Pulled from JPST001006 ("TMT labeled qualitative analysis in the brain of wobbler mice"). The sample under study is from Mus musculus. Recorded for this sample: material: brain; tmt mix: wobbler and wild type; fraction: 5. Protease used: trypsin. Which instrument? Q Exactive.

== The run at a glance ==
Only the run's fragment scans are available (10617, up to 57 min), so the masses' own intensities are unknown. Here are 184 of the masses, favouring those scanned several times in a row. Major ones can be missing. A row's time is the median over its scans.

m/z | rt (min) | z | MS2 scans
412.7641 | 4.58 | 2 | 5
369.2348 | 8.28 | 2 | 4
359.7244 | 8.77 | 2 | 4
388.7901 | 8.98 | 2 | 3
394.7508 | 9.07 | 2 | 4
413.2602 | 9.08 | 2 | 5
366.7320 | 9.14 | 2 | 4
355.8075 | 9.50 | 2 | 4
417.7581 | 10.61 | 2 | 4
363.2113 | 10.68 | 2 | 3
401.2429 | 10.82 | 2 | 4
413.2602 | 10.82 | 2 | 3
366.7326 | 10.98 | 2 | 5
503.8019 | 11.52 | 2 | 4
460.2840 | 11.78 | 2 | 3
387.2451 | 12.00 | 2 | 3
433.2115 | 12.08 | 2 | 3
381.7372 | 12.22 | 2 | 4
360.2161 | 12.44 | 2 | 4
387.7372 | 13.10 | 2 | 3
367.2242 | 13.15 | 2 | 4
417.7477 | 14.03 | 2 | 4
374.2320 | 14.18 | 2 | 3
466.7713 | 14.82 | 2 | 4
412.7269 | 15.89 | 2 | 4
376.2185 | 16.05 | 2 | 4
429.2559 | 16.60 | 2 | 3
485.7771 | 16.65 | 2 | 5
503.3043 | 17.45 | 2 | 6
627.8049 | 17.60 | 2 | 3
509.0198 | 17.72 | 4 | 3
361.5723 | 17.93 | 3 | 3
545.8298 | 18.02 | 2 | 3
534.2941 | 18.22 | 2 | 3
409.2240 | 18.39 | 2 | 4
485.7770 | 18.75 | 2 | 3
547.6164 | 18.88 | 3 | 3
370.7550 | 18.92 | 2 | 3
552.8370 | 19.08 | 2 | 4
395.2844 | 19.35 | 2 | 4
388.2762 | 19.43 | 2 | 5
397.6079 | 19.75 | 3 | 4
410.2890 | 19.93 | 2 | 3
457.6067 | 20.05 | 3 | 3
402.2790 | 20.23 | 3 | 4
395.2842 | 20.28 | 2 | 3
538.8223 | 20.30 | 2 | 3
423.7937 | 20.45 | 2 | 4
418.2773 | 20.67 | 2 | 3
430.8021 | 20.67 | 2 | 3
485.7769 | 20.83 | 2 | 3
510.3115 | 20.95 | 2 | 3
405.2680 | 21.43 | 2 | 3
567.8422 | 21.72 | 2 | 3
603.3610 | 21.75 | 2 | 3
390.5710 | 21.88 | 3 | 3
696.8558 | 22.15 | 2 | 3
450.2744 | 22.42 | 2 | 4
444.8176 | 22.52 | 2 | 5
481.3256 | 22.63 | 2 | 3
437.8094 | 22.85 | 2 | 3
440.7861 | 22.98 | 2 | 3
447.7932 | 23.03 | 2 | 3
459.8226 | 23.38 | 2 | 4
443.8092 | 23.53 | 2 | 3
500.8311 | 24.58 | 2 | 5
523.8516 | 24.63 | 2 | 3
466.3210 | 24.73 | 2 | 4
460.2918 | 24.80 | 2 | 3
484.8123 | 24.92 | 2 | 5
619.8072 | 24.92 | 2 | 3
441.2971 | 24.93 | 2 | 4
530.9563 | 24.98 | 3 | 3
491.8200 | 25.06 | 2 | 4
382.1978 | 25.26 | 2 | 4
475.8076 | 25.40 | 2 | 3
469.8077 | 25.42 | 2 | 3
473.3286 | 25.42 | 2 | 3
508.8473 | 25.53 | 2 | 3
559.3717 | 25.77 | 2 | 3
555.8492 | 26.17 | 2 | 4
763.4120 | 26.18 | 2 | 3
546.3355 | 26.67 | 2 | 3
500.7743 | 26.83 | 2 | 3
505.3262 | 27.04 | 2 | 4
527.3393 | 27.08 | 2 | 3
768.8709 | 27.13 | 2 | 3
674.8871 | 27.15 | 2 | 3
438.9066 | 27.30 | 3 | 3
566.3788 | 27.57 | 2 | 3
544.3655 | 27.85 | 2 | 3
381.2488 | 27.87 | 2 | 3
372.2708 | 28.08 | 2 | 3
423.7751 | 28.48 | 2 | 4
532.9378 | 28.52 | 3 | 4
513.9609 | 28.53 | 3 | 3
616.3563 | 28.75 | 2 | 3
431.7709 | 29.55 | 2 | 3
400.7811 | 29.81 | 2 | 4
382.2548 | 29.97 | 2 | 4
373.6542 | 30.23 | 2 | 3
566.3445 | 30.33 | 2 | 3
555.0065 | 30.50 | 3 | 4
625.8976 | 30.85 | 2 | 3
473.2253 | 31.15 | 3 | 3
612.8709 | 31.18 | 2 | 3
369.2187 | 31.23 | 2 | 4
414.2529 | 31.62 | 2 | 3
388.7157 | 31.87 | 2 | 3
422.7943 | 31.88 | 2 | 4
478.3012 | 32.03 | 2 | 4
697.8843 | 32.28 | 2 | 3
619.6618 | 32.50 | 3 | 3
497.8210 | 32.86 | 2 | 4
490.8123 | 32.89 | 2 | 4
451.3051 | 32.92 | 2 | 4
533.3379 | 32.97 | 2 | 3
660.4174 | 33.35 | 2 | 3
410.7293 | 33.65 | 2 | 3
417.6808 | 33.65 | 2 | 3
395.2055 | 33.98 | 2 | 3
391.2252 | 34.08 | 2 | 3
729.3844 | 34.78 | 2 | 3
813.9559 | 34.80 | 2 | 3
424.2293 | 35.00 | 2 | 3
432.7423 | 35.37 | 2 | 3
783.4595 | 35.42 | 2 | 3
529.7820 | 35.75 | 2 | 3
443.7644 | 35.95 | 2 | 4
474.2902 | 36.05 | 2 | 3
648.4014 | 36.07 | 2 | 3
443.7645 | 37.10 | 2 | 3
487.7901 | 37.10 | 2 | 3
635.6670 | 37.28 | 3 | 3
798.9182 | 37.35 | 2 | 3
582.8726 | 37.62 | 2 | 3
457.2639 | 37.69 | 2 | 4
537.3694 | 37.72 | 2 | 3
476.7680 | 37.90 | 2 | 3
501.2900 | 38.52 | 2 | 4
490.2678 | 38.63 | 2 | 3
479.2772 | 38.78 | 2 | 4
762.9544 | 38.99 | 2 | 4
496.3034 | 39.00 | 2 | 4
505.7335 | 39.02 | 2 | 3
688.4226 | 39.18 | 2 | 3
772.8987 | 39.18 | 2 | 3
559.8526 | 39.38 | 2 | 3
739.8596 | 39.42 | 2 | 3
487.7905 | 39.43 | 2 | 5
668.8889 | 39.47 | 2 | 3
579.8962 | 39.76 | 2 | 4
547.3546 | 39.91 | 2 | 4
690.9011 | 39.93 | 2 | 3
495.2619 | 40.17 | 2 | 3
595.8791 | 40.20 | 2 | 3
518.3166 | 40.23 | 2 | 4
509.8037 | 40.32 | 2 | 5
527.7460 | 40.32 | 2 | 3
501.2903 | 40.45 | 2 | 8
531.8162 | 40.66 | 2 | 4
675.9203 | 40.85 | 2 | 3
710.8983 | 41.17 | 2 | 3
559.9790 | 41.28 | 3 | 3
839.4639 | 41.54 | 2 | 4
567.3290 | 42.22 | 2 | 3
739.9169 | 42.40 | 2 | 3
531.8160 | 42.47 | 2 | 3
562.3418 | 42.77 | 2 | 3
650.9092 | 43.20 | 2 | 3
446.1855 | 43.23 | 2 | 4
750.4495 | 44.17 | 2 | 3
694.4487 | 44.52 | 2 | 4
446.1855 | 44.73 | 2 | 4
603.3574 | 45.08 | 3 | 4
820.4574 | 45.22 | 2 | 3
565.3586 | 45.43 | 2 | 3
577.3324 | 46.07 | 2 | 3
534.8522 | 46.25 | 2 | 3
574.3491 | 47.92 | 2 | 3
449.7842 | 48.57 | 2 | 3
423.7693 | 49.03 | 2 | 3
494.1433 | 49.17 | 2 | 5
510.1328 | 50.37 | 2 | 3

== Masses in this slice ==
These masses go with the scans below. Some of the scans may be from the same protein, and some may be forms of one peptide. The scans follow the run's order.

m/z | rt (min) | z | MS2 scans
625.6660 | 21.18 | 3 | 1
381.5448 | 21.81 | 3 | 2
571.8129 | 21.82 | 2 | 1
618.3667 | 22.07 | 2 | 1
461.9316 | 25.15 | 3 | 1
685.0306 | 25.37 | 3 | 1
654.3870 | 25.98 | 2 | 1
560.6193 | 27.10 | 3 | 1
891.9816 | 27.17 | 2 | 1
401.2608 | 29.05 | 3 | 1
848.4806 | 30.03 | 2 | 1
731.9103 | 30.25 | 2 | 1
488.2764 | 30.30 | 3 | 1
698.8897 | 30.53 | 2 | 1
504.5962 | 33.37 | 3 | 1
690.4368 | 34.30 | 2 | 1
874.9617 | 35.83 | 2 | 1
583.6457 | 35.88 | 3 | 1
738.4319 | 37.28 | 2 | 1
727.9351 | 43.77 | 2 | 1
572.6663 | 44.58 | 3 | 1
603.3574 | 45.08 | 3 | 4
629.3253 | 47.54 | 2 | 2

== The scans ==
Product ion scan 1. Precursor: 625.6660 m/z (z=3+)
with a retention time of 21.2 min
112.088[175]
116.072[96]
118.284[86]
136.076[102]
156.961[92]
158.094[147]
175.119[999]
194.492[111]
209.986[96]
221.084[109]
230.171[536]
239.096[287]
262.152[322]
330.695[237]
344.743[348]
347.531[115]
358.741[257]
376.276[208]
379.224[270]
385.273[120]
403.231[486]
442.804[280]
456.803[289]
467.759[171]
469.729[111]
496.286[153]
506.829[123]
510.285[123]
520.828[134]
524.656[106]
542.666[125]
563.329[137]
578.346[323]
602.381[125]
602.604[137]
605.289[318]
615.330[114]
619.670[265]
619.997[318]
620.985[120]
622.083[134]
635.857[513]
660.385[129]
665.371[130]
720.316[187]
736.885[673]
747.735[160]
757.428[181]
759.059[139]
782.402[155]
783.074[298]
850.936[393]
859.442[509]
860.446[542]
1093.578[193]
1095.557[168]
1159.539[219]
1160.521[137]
Candidate: (tmt)-K(tmt)EPVQDDSDLDR
Probability: 99%
From: Cytoplasmic dynein 1 intermediate chain 1 (Dync1i1, O88485)
Labelled peaks: 175.119: y_1, 403.231: y_3, 605.289: y_5, 720.316: y_6, 1159.539: y_10, 358.741: b_2(2+), 456.803: b_4(2+), 520.828: b_5(2+), 578.346: b_6(2+), 635.857: b_7(2+), 736.885: b_9(2+), 850.936: b_11(2+), 158.094: y_1-NH3, 619.670: precursor-H2O(3+), 619.997: precursor-NH3(3+), 112.088: imm R-NH3, 230.171: tag ion

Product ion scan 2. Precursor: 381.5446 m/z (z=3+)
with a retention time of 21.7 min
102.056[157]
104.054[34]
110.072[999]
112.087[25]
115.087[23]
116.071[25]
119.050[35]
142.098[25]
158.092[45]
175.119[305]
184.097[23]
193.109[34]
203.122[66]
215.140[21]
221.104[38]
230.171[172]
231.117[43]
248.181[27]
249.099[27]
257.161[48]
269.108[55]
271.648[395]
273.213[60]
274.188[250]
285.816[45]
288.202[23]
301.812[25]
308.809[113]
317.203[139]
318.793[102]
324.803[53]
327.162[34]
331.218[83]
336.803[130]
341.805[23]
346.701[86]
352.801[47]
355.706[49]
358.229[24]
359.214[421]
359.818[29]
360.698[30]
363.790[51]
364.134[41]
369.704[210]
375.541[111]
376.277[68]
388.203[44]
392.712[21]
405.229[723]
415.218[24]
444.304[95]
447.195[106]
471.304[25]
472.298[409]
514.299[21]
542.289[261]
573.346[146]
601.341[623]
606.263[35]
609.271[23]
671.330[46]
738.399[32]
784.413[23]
Candidate: (tmt)-ELEHMVR
Probability: 99%
From: D-aminoacyl-tRNA deacylase 1 (Dtd1, Q9DD18)
Labelled peaks: 175.119: y_1, 274.188: y_2, 405.229: y_3, 542.289: y_4, 271.648: y_4(2+), 671.330: y_5, 784.413: y_6, 392.712: y_6(2+), 359.214: b_1, 472.298: b_2, 601.341: b_3, 738.399: b_4, 369.704: b_4(2+), 158.092: y_1-NH3, 257.161: y_2-NH3, 388.203: y_3-NH3, 327.162: y_5-H2O(2+), 360.698: b_4-H2O(2+), 331.218: a_1, 444.304: a_2, 573.346: a_3, 375.541: precursor-H2O(3+), 203.122: internal MV-CO, 231.117: internal MV, 269.108: internal HM, 102.056: imm E, 104.054: imm M, 110.072: imm H, 112.087: imm R-NH3, 230.171: tag ion

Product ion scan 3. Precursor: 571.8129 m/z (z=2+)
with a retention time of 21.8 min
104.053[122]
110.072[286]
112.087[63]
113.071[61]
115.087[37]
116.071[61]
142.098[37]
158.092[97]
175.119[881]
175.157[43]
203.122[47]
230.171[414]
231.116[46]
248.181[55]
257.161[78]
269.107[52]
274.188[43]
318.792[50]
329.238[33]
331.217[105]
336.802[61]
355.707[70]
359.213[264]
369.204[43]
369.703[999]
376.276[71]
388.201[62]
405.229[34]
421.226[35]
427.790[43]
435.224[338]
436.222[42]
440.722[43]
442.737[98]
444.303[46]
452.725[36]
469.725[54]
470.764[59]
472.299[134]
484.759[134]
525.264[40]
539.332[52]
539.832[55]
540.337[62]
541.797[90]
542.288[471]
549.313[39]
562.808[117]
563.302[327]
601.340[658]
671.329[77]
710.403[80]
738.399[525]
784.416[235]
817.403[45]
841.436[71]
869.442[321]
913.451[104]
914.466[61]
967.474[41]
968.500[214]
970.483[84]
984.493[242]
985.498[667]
Same neutral mass as scan 2, at another charge and at about the same time. Shared peaks include that scan's b_4, b_4(2+), y_1, y_2, y_3, y_4, y_5 and y_6.
Candidate: (tmt)-ELEHMVR
Probability: 99%
From: D-aminoacyl-tRNA deacylase 1 (Dtd1, Q9DD18)
Labelled peaks: 175.119: y_1, 274.188: y_2, 405.229: y_3, 542.288: y_4, 671.329: y_5, 784.416: y_6, 359.213: b_1, 472.299: b_2, 601.340: b_3, 738.399: b_4, 369.703: b_4(2+), 869.442: b_5, 435.224: b_5(2+), 968.500: b_6, 484.759: b_6(2+), 158.092: y_1-NH3, 257.161: y_2-NH3, 388.201: y_3-NH3, 525.264: y_4-NH3, 331.217: a_1, 444.303: a_2, 710.403: a_4, 562.808: precursor-H2O(2+), 563.302: precursor-NH3(2+), 203.122: internal MV-CO, 231.116: internal MV, 269.107: internal HM, 104.053: imm M, 110.072: imm H, 112.087: imm R-NH3, 230.171: tag ion

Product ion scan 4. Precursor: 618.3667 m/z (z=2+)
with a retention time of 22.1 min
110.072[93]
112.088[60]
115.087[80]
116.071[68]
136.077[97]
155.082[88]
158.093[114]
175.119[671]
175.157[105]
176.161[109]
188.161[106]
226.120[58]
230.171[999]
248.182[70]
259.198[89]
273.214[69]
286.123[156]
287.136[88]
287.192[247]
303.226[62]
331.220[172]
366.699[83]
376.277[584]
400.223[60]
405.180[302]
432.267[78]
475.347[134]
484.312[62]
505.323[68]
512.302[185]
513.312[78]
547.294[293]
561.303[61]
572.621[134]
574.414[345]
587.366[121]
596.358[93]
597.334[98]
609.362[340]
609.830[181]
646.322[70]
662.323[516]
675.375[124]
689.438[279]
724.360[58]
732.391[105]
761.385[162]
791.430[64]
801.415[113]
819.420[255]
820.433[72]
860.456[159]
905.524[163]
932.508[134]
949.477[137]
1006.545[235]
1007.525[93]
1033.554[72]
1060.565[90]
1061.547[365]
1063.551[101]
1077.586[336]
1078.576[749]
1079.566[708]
Candidate: (tmt)-TTDDVVK(tmt)
Probability: 99%
From: Rab-like protein 6 (Rabl6, Q5U3K5)
Labelled peaks: 376.277: y_1, 475.347: y_2, 574.414: y_3, 689.438: y_4, 905.524: y_6, 331.220: b_1, 432.267: b_2, 547.294: b_3, 662.323: b_4, 761.385: b_5, 860.456: b_6, 303.226: a_1, 609.362: precursor-H2O(2+), 230.171: tag ion
Probable second peptide in the scan: (tmt)-GPQYGSLER, charge 2, m/z 618.33; its peaks: 175.119: y_1, 512.302: b_3, 561.303: y_5, 724.360: y_6, 732.391: b_5, 819.420: b_6, 932.508: b_7, 949.477: y_8, 1061.547: b_8

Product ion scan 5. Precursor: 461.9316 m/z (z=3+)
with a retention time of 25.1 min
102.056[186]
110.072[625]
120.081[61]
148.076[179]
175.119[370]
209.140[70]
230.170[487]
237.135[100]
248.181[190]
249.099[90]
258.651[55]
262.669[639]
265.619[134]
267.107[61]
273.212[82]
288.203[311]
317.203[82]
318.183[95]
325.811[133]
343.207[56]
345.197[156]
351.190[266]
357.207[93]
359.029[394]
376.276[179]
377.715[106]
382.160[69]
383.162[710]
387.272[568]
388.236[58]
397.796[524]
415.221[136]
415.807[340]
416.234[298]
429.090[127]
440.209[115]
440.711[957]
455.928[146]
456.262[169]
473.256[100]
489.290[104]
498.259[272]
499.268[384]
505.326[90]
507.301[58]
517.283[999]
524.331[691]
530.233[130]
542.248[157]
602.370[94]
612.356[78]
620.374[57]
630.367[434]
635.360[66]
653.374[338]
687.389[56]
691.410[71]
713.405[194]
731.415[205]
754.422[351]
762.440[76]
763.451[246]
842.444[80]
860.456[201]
Candidate: (tmt)-DATLTEHVIR
Probability: 99%
From: Serine/threonine-protein phosphatase 2A 56 kDa regulatory subunit beta isoform (Ppp2r5b, Q6PD28)
Labelled peaks: 175.119: y_1, 288.203: y_2, 387.272: y_3, 524.331: y_4, 262.669: y_4(2+), 653.374: y_5, 754.422: y_6, 377.715: y_6(2+), 345.197: b_1, 416.234: b_2, 517.283: b_3, 630.367: b_4, 731.415: b_5, 860.456: b_6, 507.301: y_4-NH3, 635.360: y_5-H2O, 318.183: y_5-H2O(2+), 612.356: b_4-H2O, 713.405: b_5-H2O, 842.444: b_6-H2O, 317.203: a_1, 388.236: a_2, 489.290: a_3, 602.370: a_4, 455.928: precursor-H2O(3+), 209.140: internal HV-CO, 237.135: internal HV, 249.099: internal EH-H2O, 267.107: internal EH, 102.056: imm E, 110.072: imm H, 230.170: tag ion, 456.262: precursor-H2O(3+) iso1

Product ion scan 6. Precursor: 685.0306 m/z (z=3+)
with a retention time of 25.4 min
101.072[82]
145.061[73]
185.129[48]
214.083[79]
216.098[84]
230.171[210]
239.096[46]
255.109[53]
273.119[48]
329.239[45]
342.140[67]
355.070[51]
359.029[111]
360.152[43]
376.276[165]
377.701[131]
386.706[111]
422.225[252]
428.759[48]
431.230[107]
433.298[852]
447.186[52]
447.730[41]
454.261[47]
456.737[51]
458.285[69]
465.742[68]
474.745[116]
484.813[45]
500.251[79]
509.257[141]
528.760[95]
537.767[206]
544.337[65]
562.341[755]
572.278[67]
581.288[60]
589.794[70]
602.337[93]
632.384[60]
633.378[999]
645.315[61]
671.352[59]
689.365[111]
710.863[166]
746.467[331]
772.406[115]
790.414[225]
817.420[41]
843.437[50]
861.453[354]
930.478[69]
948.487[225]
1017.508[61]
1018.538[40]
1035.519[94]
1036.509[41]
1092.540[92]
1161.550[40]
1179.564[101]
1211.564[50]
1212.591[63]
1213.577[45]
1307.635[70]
Candidate: (tmt)-VEGSSTASSGSQLAEGK(tmt)
Probability: 99%
From: Constitutive coactivator of PPAR-gamma-like protein 1 (FAM120A, Q6A0A9)
Labelled peaks: 376.276: y_1, 433.298: y_2, 562.341: y_3, 633.378: y_4, 746.467: y_5, 329.239: b_1, 458.285: b_2, 602.337: b_4, 689.365: b_5, 790.414: b_6, 861.453: b_7, 948.487: b_8, 1035.519: b_9, 1092.540: b_10, 1179.564: b_11, 1307.635: b_12, 428.759: y_6-H2O(2+), 671.352: b_5-H2O, 772.406: b_6-H2O, 843.437: b_7-H2O, 930.478: b_8-H2O, 1017.508: b_9-H2O, 145.061: internal GS, 185.129: internal LA, 216.098: internal SQ, 255.109: internal GSQ-H2O, 273.119: internal GSQ, 360.152: internal SGSQ, 101.072: imm Q, 230.171: tag ion

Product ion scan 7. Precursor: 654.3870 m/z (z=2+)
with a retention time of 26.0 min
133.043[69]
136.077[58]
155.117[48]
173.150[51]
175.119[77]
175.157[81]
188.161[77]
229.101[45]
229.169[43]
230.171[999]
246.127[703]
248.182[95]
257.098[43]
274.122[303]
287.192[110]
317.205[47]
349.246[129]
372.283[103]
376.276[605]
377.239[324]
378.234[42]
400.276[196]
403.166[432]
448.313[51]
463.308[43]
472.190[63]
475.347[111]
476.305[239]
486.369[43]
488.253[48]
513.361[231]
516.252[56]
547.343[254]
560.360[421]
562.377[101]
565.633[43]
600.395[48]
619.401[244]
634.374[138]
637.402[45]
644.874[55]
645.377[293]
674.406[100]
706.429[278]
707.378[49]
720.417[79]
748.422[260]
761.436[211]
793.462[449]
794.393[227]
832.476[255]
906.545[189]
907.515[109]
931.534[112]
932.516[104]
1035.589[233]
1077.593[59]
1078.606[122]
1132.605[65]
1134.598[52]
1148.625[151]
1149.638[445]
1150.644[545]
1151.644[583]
Candidate: (tmt)-FVASNPSK(tmt)
Probability: 99%
From: Sodium channel protein type 8 subunit alpha (Scn8a, Q9WTU3)
Labelled peaks: 376.276: y_1, 463.308: y_2, 560.360: y_3, 674.406: y_4, 761.436: y_5, 832.476: y_6, 931.534: y_7, 377.239: b_1, 476.305: b_2, 547.343: b_3, 634.374: b_4, 748.422: b_5, 932.516: b_7, 349.246: a_1, 448.313: a_2, 645.377: precursor-H2O(2+), 230.171: tag ion

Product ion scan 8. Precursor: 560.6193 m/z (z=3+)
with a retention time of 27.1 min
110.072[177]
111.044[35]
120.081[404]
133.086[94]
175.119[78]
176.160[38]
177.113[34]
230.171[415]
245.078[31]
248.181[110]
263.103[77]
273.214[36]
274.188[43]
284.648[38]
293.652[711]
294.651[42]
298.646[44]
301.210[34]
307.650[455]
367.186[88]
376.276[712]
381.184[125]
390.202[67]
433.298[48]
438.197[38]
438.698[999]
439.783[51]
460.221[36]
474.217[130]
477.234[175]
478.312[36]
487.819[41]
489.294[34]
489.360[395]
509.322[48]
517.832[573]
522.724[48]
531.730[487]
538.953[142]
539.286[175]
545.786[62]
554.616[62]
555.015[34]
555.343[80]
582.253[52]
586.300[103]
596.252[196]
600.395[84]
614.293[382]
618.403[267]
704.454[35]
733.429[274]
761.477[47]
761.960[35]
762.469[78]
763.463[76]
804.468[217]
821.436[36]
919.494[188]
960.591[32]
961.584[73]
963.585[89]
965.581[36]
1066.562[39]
Candidate: (tmt)-C(cam)SHFDADEIK(tmt)
Probability: 99%
From: Calcineurin subunit B type 1 (Ppp3r1, Q63810)
Labelled peaks: 376.276: y_1, 489.360: y_2, 618.403: y_3, 733.429: y_4, 804.468: y_5, 919.494: y_6, 1066.562: y_7, 390.202: b_1, 477.234: b_2, 614.293: b_3, 307.650: b_3(2+), 381.184: b_4(2+), 438.698: b_5(2+), 474.217: b_6(2+), 531.730: b_7(2+), 596.252: b_8(2+), 600.395: y_3-H2O, 298.646: b_3-H2O(2+), 522.724: b_7-H2O(2+), 586.300: a_3, 554.616: precursor-H2O(3+), 245.078: internal DE, 263.103: internal FD, 110.072: imm H, 120.081: imm F, 230.171: tag ion

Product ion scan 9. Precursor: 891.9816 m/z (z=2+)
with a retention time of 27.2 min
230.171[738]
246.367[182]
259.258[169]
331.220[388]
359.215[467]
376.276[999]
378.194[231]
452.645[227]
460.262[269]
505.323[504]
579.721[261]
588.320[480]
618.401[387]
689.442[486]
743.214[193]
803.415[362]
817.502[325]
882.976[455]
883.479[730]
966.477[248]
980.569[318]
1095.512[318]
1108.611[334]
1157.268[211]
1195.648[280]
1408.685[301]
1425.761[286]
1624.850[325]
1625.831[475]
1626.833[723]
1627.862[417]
Candidate: (tmt)-ETQSQYQALEK(tmt)
Probability: 99%
From: Neurabin-1 (Ppp1r9a, H3BJD6)
Labelled peaks: 376.276: y_1, 505.323: y_2, 618.401: y_3, 689.442: y_4, 817.502: y_5, 980.569: y_6, 1108.611: y_7, 1195.648: y_8, 359.215: b_1, 460.262: b_2, 588.320: b_3, 803.415: b_5, 966.477: b_6, 331.220: a_1, 882.976: precursor-H2O(2+), 883.479: precursor-NH3(2+), 230.171: tag ion

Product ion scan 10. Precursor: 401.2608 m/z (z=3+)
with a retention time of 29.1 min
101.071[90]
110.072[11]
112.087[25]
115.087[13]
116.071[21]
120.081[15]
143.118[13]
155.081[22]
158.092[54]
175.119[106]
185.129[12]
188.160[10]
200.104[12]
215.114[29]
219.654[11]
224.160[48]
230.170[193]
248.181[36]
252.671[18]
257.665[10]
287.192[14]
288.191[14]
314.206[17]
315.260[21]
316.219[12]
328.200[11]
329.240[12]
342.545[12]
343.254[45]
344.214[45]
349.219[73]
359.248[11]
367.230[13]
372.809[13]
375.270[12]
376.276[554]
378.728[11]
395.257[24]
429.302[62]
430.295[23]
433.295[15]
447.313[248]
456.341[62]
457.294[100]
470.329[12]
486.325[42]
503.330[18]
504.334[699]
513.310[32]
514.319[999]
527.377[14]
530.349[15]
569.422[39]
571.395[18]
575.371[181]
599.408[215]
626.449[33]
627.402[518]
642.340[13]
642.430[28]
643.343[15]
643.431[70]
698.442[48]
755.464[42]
Candidate: (tmt)-GGLGLAGAK(tmt)
Probability: 99%
From: Cytochrome b-c1 complex subunit 2, mitochondrial (Uqcrc2, Q9DB77)
Labelled peaks: 376.276: y_1, 447.313: y_2, 224.160: y_2(2+), 504.334: y_3, 252.671: y_3(2+), 575.371: y_4, 288.191: y_4(2+), 287.192: b_1, 344.214: b_2, 457.294: b_3, 514.319: b_4, 627.402: b_5, 698.442: b_6, 755.464: b_7, 359.248: y_1-NH3, 486.325: y_3-H2O, 316.219: a_2, 429.302: a_3, 599.408: a_5, 395.257: precursor-H2O(3+), 185.129: internal LA, 200.104: internal AGA, 230.170: tag ion

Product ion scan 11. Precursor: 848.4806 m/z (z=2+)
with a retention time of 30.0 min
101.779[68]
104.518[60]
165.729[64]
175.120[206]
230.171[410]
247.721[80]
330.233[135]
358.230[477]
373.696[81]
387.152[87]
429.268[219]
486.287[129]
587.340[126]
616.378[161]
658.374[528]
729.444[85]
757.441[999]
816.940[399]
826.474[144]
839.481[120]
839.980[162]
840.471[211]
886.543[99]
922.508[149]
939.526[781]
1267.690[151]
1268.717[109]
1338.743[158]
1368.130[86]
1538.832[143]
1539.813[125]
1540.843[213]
Candidate: (tmt)-QAGTAVPPEVQTLR
Probability: 99%
From: Coiled-coil domain-containing protein 22 (Ccdc22, Q9JIG7)
Labelled peaks: 175.120: y_1, 616.378: y_5, 939.526: y_8, 1267.690: y_12, 1338.743: y_13, 358.230: b_1, 429.268: b_2, 486.287: b_3, 587.340: b_4, 658.374: b_5, 757.441: b_6, 922.508: y_8-NH3, 330.233: a_1, 729.444: a_6, 839.481: precursor-H2O(2+), 839.980: precursor-NH3(2+), 230.171: tag ion

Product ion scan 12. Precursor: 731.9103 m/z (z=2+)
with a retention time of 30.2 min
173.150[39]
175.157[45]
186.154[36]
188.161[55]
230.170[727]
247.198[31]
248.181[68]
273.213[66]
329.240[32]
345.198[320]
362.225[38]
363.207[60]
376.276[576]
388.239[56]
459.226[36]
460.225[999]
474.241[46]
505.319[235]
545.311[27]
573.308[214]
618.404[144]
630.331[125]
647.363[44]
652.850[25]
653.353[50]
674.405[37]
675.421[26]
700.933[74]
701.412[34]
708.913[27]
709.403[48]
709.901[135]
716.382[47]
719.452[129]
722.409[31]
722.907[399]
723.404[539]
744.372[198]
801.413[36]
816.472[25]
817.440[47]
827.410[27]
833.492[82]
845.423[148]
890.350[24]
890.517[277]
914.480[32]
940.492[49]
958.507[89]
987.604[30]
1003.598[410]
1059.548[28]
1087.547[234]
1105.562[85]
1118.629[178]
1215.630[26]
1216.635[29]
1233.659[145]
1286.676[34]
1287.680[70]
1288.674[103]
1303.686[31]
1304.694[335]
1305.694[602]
Candidate: (tmt)-DDLGNTLEK(tmt)
Probability: 99%
From: Isoform 2 of Core histone macro-H2A.1 (Macroh2a1, Q9QZQ8-1)
Labelled peaks: 376.276: y_1, 505.319: y_2, 618.404: y_3, 719.452: y_4, 833.492: y_5, 890.517: y_6, 1003.598: y_7, 1118.629: y_8, 345.198: b_1, 460.225: b_2, 573.308: b_3, 630.331: b_4, 744.372: b_5, 845.423: b_6, 958.507: b_7, 1087.547: b_8, 816.472: y_5-NH3, 827.410: b_6-H2O, 940.492: b_7-H2O, 545.311: a_3, 716.382: a_5, 1059.548: a_8, 722.907: precursor-H2O(2+), 723.404: precursor-NH3(2+), 230.170: tag ion

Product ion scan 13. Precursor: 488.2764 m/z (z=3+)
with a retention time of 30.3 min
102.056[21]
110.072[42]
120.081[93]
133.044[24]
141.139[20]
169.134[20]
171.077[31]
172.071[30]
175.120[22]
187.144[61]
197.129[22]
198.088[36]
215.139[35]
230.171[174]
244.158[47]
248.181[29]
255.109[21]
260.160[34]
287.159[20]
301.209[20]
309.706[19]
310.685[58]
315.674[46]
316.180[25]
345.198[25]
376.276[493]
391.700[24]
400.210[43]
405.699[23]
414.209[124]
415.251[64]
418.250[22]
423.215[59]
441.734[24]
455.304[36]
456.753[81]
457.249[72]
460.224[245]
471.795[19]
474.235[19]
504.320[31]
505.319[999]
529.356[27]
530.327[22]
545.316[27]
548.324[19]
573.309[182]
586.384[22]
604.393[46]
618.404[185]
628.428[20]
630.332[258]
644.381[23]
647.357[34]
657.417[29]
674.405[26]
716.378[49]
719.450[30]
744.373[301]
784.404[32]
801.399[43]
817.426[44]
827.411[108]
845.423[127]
The same neutral mass as scan 12, in a different charge state and at about the same time. Shared peaks include scan 12's b_3, b_4, b_5, b_6, y_1, y_2, y_3 and y_4.
Candidate: (tmt)-DDLGNTLEK(tmt)
Probability: 99%
From: Isoform 2 of Core histone macro-H2A.1 (Macroh2a1, Q9QZQ8-1)
Labelled peaks: 376.276: y_1, 505.319: y_2, 618.404: y_3, 309.706: y_3(2+), 719.450: y_4, 345.198: b_1, 460.224: b_2, 573.309: b_3, 630.332: b_4, 744.373: b_5, 845.423: b_6, 244.158: y_2-H2O(2+), 827.411: b_6-H2O, 545.316: a_3, 716.378: a_5, 817.426: a_6, 172.071: internal GN, 187.144: internal TL-CO, 197.129: internal TL-H2O, 215.139: internal TL, 102.056: imm E, 230.171: tag ion

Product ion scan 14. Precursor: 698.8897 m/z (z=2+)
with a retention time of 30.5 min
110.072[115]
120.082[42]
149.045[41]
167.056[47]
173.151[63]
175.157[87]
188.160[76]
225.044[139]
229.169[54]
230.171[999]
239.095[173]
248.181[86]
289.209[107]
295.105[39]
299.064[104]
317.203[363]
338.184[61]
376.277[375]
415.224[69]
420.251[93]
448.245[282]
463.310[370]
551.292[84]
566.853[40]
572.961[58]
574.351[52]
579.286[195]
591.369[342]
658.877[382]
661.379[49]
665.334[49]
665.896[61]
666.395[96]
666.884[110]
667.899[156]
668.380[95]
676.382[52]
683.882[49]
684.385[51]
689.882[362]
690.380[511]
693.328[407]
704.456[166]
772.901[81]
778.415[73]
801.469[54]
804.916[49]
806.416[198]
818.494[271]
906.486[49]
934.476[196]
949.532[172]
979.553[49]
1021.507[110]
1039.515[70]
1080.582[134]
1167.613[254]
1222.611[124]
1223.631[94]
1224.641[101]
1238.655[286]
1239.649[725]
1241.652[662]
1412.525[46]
Candidate: (tmt)-SMMNLQSK(tmt)
Probability: 99%
From: DNA topoisomerase 1 (Top1, Q04750)
Labelled peaks: 376.277: y_1, 463.310: y_2, 591.369: y_3, 704.456: y_4, 818.494: y_5, 949.532: y_6, 1080.582: y_7, 317.203: b_1, 448.245: b_2, 579.286: b_3, 693.328: b_4, 806.416: b_5, 934.476: b_6, 1021.507: b_7, 801.469: y_5-NH3, 289.209: a_1, 420.251: a_2, 551.292: a_3, 665.334: a_4, 778.415: a_5, 689.882: precursor-H2O(2+), 690.380: precursor-NH3(2+), 230.171: tag ion

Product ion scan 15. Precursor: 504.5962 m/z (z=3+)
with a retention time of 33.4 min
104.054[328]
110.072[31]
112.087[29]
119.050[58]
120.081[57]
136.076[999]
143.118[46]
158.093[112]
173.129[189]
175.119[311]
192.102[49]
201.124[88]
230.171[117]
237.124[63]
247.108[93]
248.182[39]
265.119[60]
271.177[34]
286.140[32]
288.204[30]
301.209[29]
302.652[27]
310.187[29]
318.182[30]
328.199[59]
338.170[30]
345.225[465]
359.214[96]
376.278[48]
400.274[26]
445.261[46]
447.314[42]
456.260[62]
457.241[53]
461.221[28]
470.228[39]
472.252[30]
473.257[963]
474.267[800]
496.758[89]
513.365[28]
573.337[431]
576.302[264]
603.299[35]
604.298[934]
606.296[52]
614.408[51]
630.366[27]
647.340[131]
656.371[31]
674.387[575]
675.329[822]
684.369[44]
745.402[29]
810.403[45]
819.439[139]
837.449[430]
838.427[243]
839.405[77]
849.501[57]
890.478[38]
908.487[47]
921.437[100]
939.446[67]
Candidate: (tmt)-ENMAYTVEGIR
Probability: 99%
From: Cytochrome b-c1 complex subunit 2, mitochondrial (Uqcrc2, Q9DB77)
Labelled peaks: 175.119: y_1, 288.204: y_2, 345.225: y_3, 474.267: y_4, 573.337: y_5, 674.387: y_6, 837.449: y_7, 908.487: y_8, 359.214: b_1, 473.257: b_2, 604.298: b_3, 675.329: b_4, 939.446: b_6, 158.093: y_1-NH3, 271.177: y_2-NH3, 328.199: y_3-NH3, 456.260: y_4-H2O, 457.241: y_4-NH3, 656.371: y_6-H2O, 819.439: y_7-H2O, 890.478: y_8-H2O, 921.437: b_6-H2O, 445.261: a_2, 576.302: a_3, 647.340: a_4, 173.129: internal TV-CO, 201.124: internal TV, 237.124: internal YT-CO, 247.108: internal YT-H2O, 265.119: internal YT, 286.140: internal VEG, 104.054: imm M, 112.087: imm R-NH3, 136.076: imm Y, 230.171: tag ion

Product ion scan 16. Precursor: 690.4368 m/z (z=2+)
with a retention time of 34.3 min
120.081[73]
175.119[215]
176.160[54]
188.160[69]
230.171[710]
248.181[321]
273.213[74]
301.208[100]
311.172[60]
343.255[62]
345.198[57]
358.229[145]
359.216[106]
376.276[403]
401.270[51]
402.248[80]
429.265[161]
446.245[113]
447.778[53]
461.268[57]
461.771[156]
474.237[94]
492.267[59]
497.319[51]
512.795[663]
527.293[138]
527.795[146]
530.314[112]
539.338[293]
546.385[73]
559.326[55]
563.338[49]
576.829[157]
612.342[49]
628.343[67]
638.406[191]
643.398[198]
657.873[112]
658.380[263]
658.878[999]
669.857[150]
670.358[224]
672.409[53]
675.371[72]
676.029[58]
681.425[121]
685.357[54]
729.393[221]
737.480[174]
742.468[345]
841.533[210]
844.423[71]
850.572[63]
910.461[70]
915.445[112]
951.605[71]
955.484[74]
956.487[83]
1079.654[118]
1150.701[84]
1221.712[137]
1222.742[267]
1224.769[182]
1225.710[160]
Candidate: (tmt)-AGATLVVYK(tmt)
Probability: 99%
From: F-box only protein 42 (Fbxo42, Q6PDJ6)
Labelled peaks: 376.276: y_1, 539.338: y_2, 638.406: y_3, 737.480: y_4, 850.572: y_5, 951.605: y_6, 1079.654: y_8, 301.208: b_1, 358.229: b_2, 429.265: b_3, 530.314: b_4, 643.398: b_5, 742.468: b_6, 841.533: b_7, 273.213: a_1, 401.270: a_3, 681.425: precursor-H2O(2+), 230.171: tag ion

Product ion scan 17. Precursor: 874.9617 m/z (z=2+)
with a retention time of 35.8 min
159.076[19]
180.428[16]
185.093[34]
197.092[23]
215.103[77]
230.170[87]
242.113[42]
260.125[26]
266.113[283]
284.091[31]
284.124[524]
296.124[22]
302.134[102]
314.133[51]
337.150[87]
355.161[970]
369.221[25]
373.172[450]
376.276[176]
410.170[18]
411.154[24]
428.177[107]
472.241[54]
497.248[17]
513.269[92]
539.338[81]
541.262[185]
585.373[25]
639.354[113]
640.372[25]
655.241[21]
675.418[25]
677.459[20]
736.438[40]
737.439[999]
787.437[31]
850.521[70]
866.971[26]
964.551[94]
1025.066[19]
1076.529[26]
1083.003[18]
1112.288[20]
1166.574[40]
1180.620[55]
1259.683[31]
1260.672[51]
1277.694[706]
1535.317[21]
Candidate: (ac)-ATSAVPSENLPTYK(tmt)
Probability: 99%
From: Ras-related protein M-Ras (Mras, O08989)
Labelled peaks: 376.276: y_1, 539.338: y_2, 737.439: y_4, 850.521: y_5, 1277.694: y_9, 639.354: y_9(2+), 215.103: b_2, 302.134: b_3, 373.172: b_4, 472.241: b_5, 1259.683: y_9-H2O, 1260.672: y_9-NH3, 197.092: b_2-H2O, 284.124: b_3-H2O, 355.161: b_4-H2O, 159.076: internal SA, 185.093: internal PS, 242.113: internal TSA-H2O, 260.125: internal TSA, 296.124: internal PSE-H2O, 314.133: internal PSE, 428.177: internal PSEN, 541.262: internal PSENL, 230.170: tag ion

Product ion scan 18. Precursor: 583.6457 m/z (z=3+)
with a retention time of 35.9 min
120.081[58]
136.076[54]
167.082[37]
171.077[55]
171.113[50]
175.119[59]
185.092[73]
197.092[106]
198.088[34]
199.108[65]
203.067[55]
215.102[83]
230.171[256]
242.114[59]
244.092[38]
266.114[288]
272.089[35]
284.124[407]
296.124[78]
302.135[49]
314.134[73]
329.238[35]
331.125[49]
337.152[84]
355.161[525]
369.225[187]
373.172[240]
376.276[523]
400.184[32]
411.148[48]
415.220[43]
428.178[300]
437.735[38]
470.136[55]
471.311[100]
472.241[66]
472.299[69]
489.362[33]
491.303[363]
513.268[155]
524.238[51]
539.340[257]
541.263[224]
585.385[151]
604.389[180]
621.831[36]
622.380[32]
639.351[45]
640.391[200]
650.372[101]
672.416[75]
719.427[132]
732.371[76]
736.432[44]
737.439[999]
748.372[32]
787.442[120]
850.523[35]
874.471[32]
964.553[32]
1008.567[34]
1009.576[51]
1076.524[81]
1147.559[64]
Same neutral mass as scan 17, in a different charge state and at about the same time. Shared peaks include scan 17's b_3, b_4, b_5, y_1, y_2, y_4, y_5 and y_9(2+).
Candidate: (ac)-ATSAVPSENLPTYK(tmt)
Probability: 99%
From: Ras-related protein M-Ras (Mras, O08989)
Labelled peaks: 376.276: y_1, 539.340: y_2, 640.391: y_3, 737.439: y_4, 369.225: y_4(2+), 850.523: y_5, 639.351: y_9(2+), 215.102: b_2, 302.135: b_3, 373.172: b_4, 472.241: b_5, 622.380: y_3-H2O, 719.427: y_4-H2O, 197.092: b_2-H2O, 284.124: b_3-H2O, 355.161: b_4-H2O, 167.082: internal PS-H2O, 171.113: internal AV, 185.092: internal PS, 199.108: internal PT, 244.092: internal EN, 296.124: internal PSE-H2O, 314.134: internal PSE, 331.125: internal SEN, 428.178: internal PSEN, 541.263: internal PSENL, 136.076: imm Y, 230.171: tag ion

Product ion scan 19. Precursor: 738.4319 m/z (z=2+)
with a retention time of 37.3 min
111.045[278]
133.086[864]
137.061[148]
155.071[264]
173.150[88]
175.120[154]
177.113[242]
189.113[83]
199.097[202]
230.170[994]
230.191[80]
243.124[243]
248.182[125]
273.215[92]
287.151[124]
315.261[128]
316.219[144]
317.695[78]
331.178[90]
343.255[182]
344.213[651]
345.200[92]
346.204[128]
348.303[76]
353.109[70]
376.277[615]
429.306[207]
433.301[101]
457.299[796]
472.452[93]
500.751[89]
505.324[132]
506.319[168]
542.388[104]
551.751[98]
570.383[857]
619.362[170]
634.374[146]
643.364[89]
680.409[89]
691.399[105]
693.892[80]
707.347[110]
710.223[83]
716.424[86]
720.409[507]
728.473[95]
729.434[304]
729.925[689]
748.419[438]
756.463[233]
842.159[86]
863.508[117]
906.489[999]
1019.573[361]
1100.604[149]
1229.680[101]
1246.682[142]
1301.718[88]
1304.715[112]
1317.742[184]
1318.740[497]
Candidate: (tmt)-NLIWTNEK(tmt)
Probability: 99%
From: Synaptotagmin-12 (Syt12, Q920N7)
Labelled peaks: 376.277: y_1, 505.324: y_2, 619.362: y_3, 720.409: y_4, 906.489: y_5, 1019.573: y_6, 344.213: b_1, 457.299: b_2, 570.383: b_3, 756.463: b_4, 1100.604: b_7, 316.219: a_1, 429.306: a_2, 542.388: a_3, 728.473: a_4, 729.434: precursor-H2O(2+), 729.925: precursor-NH3(2+), 230.170: tag ion

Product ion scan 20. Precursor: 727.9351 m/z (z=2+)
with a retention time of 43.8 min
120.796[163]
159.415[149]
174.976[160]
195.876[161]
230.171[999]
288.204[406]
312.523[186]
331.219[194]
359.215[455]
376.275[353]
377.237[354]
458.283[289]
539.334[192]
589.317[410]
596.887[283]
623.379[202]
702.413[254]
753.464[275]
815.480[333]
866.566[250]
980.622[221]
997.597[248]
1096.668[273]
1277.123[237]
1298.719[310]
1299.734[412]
Candidate: (tmt)-EVMLLTYK(tmt)
Probability: 99%
From: Diacylglycerol kinase iota (Dgki, D3YWQ0)
Labelled peaks: 376.275: y_1, 539.334: y_2, 753.464: y_4, 377.237: y_4(2+), 866.566: y_5, 997.597: y_6, 1096.668: y_7, 359.215: b_1, 458.283: b_2, 589.317: b_3, 702.413: b_4, 815.480: b_5, 331.219: a_1, 230.171: tag ion

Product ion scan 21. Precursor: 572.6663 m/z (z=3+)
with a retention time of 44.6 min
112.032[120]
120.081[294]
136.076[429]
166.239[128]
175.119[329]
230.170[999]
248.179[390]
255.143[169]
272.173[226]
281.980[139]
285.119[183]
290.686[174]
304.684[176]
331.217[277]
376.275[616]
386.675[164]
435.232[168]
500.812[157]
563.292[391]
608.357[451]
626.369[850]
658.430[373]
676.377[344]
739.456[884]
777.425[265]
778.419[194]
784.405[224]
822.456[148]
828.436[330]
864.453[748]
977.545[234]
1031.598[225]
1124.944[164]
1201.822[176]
Candidate: (tmt)-TPPTLLSTLQYPR
Probability: 99%
From: Disabled homolog 2-interacting protein (Dab2ip, Q3UHC7)
Labelled peaks: 175.119: y_1, 272.173: y_2, 435.232: y_3, 563.292: y_4, 676.377: y_5, 777.425: y_6, 864.453: y_7, 977.545: y_8, 331.217: b_1, 626.369: b_4, 739.456: b_5, 255.143: y_2-NH3, 608.357: b_4-H2O, 136.076: imm Y, 230.170: tag ion

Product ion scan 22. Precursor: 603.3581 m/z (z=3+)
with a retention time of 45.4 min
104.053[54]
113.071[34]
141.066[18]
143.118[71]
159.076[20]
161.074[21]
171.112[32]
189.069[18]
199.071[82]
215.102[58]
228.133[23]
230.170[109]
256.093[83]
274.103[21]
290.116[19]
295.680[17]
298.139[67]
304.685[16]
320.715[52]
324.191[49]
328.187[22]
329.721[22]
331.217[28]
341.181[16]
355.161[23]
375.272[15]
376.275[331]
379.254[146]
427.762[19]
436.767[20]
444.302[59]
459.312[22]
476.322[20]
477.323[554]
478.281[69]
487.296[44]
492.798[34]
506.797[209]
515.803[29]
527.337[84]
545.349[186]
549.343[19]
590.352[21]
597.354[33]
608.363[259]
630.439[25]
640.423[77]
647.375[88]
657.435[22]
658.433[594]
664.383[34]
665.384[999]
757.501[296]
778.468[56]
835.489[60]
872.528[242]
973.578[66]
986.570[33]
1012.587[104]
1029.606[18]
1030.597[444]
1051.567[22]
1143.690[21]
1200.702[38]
Candidate: (tmt)-TLTIVDTGIGMTK(tmt)
Probability: 50%
Runners-up: (tmt)-TLTLVDTGIGMTK(tmt), probability 50%
From: Heat shock protein HSP 90-beta (Hsp90ab1, P11499) (or a close relative)
Labelled peaks (best match): 376.275: y_1, 477.323: y_2, 608.363: y_3, 304.685: y_3(2+), 665.384: y_4, 778.468: y_5, 835.489: y_6, 1051.567: y_8, 331.217: b_1, 444.302: b_2, 545.349: b_3, 658.433: b_4, 757.501: b_5, 872.528: b_6, 973.578: b_7, 1030.597: b_8, 1143.690: b_9, 1200.702: b_10, 459.312: y_2-H2O, 590.352: y_3-H2O, 295.680: y_3-H2O(2+), 647.375: y_4-H2O, 324.191: y_4-H2O(2+), 527.337: b_3-H2O, 640.423: b_4-H2O, 1012.587: b_8-H2O, 630.439: a_4, 597.354: precursor-H2O(3+), 141.066: internal TG-H2O, 143.118: internal GI-CO, 159.076: internal TG, 161.074: internal GM-CO, 171.112: internal GI, 189.069: internal GM, 215.102: internal VD, 228.133: internal GIG, 256.093: internal DTG-H2O, 274.103: internal DTG, 290.116: internal GMT, 328.187: internal IVD, 104.053: imm M, 230.170: tag ion

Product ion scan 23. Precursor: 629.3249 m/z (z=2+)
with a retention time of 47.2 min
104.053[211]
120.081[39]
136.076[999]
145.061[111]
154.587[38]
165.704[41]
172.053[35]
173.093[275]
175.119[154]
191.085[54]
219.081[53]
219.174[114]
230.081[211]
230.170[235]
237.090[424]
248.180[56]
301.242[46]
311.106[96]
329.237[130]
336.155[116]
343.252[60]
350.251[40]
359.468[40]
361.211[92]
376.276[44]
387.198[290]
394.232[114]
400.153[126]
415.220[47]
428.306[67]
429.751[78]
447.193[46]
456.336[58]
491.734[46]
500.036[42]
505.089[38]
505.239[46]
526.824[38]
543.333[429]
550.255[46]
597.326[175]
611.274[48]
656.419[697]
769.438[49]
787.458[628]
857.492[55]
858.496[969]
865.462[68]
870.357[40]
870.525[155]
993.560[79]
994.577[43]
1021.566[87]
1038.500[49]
Candidate: (tmt)-VVDLMAYM(ox)A
Probability: 99%
From: Glyceraldehyde-3-phosphate dehydrogenase (Gapdh, P16858)
Labelled peaks: 237.090: y_2, 400.153: y_3, 329.237: b_1, 428.306: b_2, 543.333: b_3, 656.419: b_4, 787.458: b_5, 858.496: b_6, 1021.566: b_7, 173.093: y_2-CH4SO, 219.081: y_2-H2O, 336.155: y_3-CH4SO, 301.242: a_1, 993.560: a_7, 597.326: precursor-CH4SO(2+), 311.106: internal YM(ox), 104.053: imm M, 136.076: imm Y, 230.170: tag ion

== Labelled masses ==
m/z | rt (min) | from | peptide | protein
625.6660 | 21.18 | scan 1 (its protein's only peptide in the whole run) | (tmt)-K(tmt)EPVQDDSDLDR | Dync1i1 (rests on one peptide)
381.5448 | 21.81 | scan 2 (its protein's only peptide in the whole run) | (tmt)-ELEHMVR | Dtd1 (rests on one peptide)
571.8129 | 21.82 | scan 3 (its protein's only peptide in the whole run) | (tmt)-ELEHMVR | Dtd1 (rests on one peptide)
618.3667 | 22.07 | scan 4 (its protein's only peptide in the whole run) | (tmt)-TTDDVVK(tmt) | Rabl6 (rests on one peptide)
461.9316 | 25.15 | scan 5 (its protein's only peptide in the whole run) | (tmt)-DATLTEHVIR | Ppp2r5b (rests on one peptide)
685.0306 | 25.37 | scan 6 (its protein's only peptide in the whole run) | (tmt)-VEGSSTASSGSQLAEGK(tmt) | FAM120A (rests on one peptide)
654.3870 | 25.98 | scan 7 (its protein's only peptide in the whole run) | (tmt)-FVASNPSK(tmt) | Scn8a (rests on one peptide)
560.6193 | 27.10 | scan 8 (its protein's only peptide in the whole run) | (tmt)-C(cam)SHFDADEIK(tmt) | Ppp3r1 (rests on one peptide)
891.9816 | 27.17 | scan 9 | (tmt)-ETQSQYQALEK(tmt) | Ppp1r9a
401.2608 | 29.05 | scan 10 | (tmt)-GGLGLAGAK(tmt) | Uqcrc2
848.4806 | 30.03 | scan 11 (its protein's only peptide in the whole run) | (tmt)-QAGTAVPPEVQTLR | Ccdc22 (rests on one peptide)
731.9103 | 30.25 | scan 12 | (tmt)-DDLGNTLEK(tmt) | Macroh2a1
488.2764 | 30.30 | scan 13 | (tmt)-DDLGNTLEK(tmt) | Macroh2a1
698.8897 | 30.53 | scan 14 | (tmt)-SMMNLQSK(tmt) | Top1
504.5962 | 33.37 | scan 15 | (tmt)-ENMAYTVEGIR | Uqcrc2
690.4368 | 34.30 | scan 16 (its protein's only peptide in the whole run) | (tmt)-AGATLVVYK(tmt) | Fbxo42 (rests on one peptide)
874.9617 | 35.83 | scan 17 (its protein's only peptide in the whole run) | (ac)-ATSAVPSENLPTYK(tmt) | Mras (rests on one peptide)
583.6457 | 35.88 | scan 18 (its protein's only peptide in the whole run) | (ac)-ATSAVPSENLPTYK(tmt) | Mras (rests on one peptide)
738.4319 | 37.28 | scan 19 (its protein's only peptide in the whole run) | (tmt)-NLIWTNEK(tmt) | Syt12 (rests on one peptide)
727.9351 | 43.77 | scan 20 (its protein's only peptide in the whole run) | (tmt)-EVMLLTYK(tmt) | Dgki (rests on one peptide)
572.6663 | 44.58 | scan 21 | (tmt)-TPPTLLSTLQYPR | Dab2ip
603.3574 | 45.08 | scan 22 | (tmt)-TLTIVDTGIGMTK(tmt) (I or L uncertain) | Hsp90ab1 (or a close relative)
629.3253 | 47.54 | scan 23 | (tmt)-VVDLMAYM(ox)A | Gapdh

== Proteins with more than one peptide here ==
- Scans 10 and 15: 2 peptides of Cytochrome b-c1 complex subunit 2, mitochondrial (Uqcrc2, Q9DB77). These scans cover residues 117-127 and 242-250 of its 453 residues.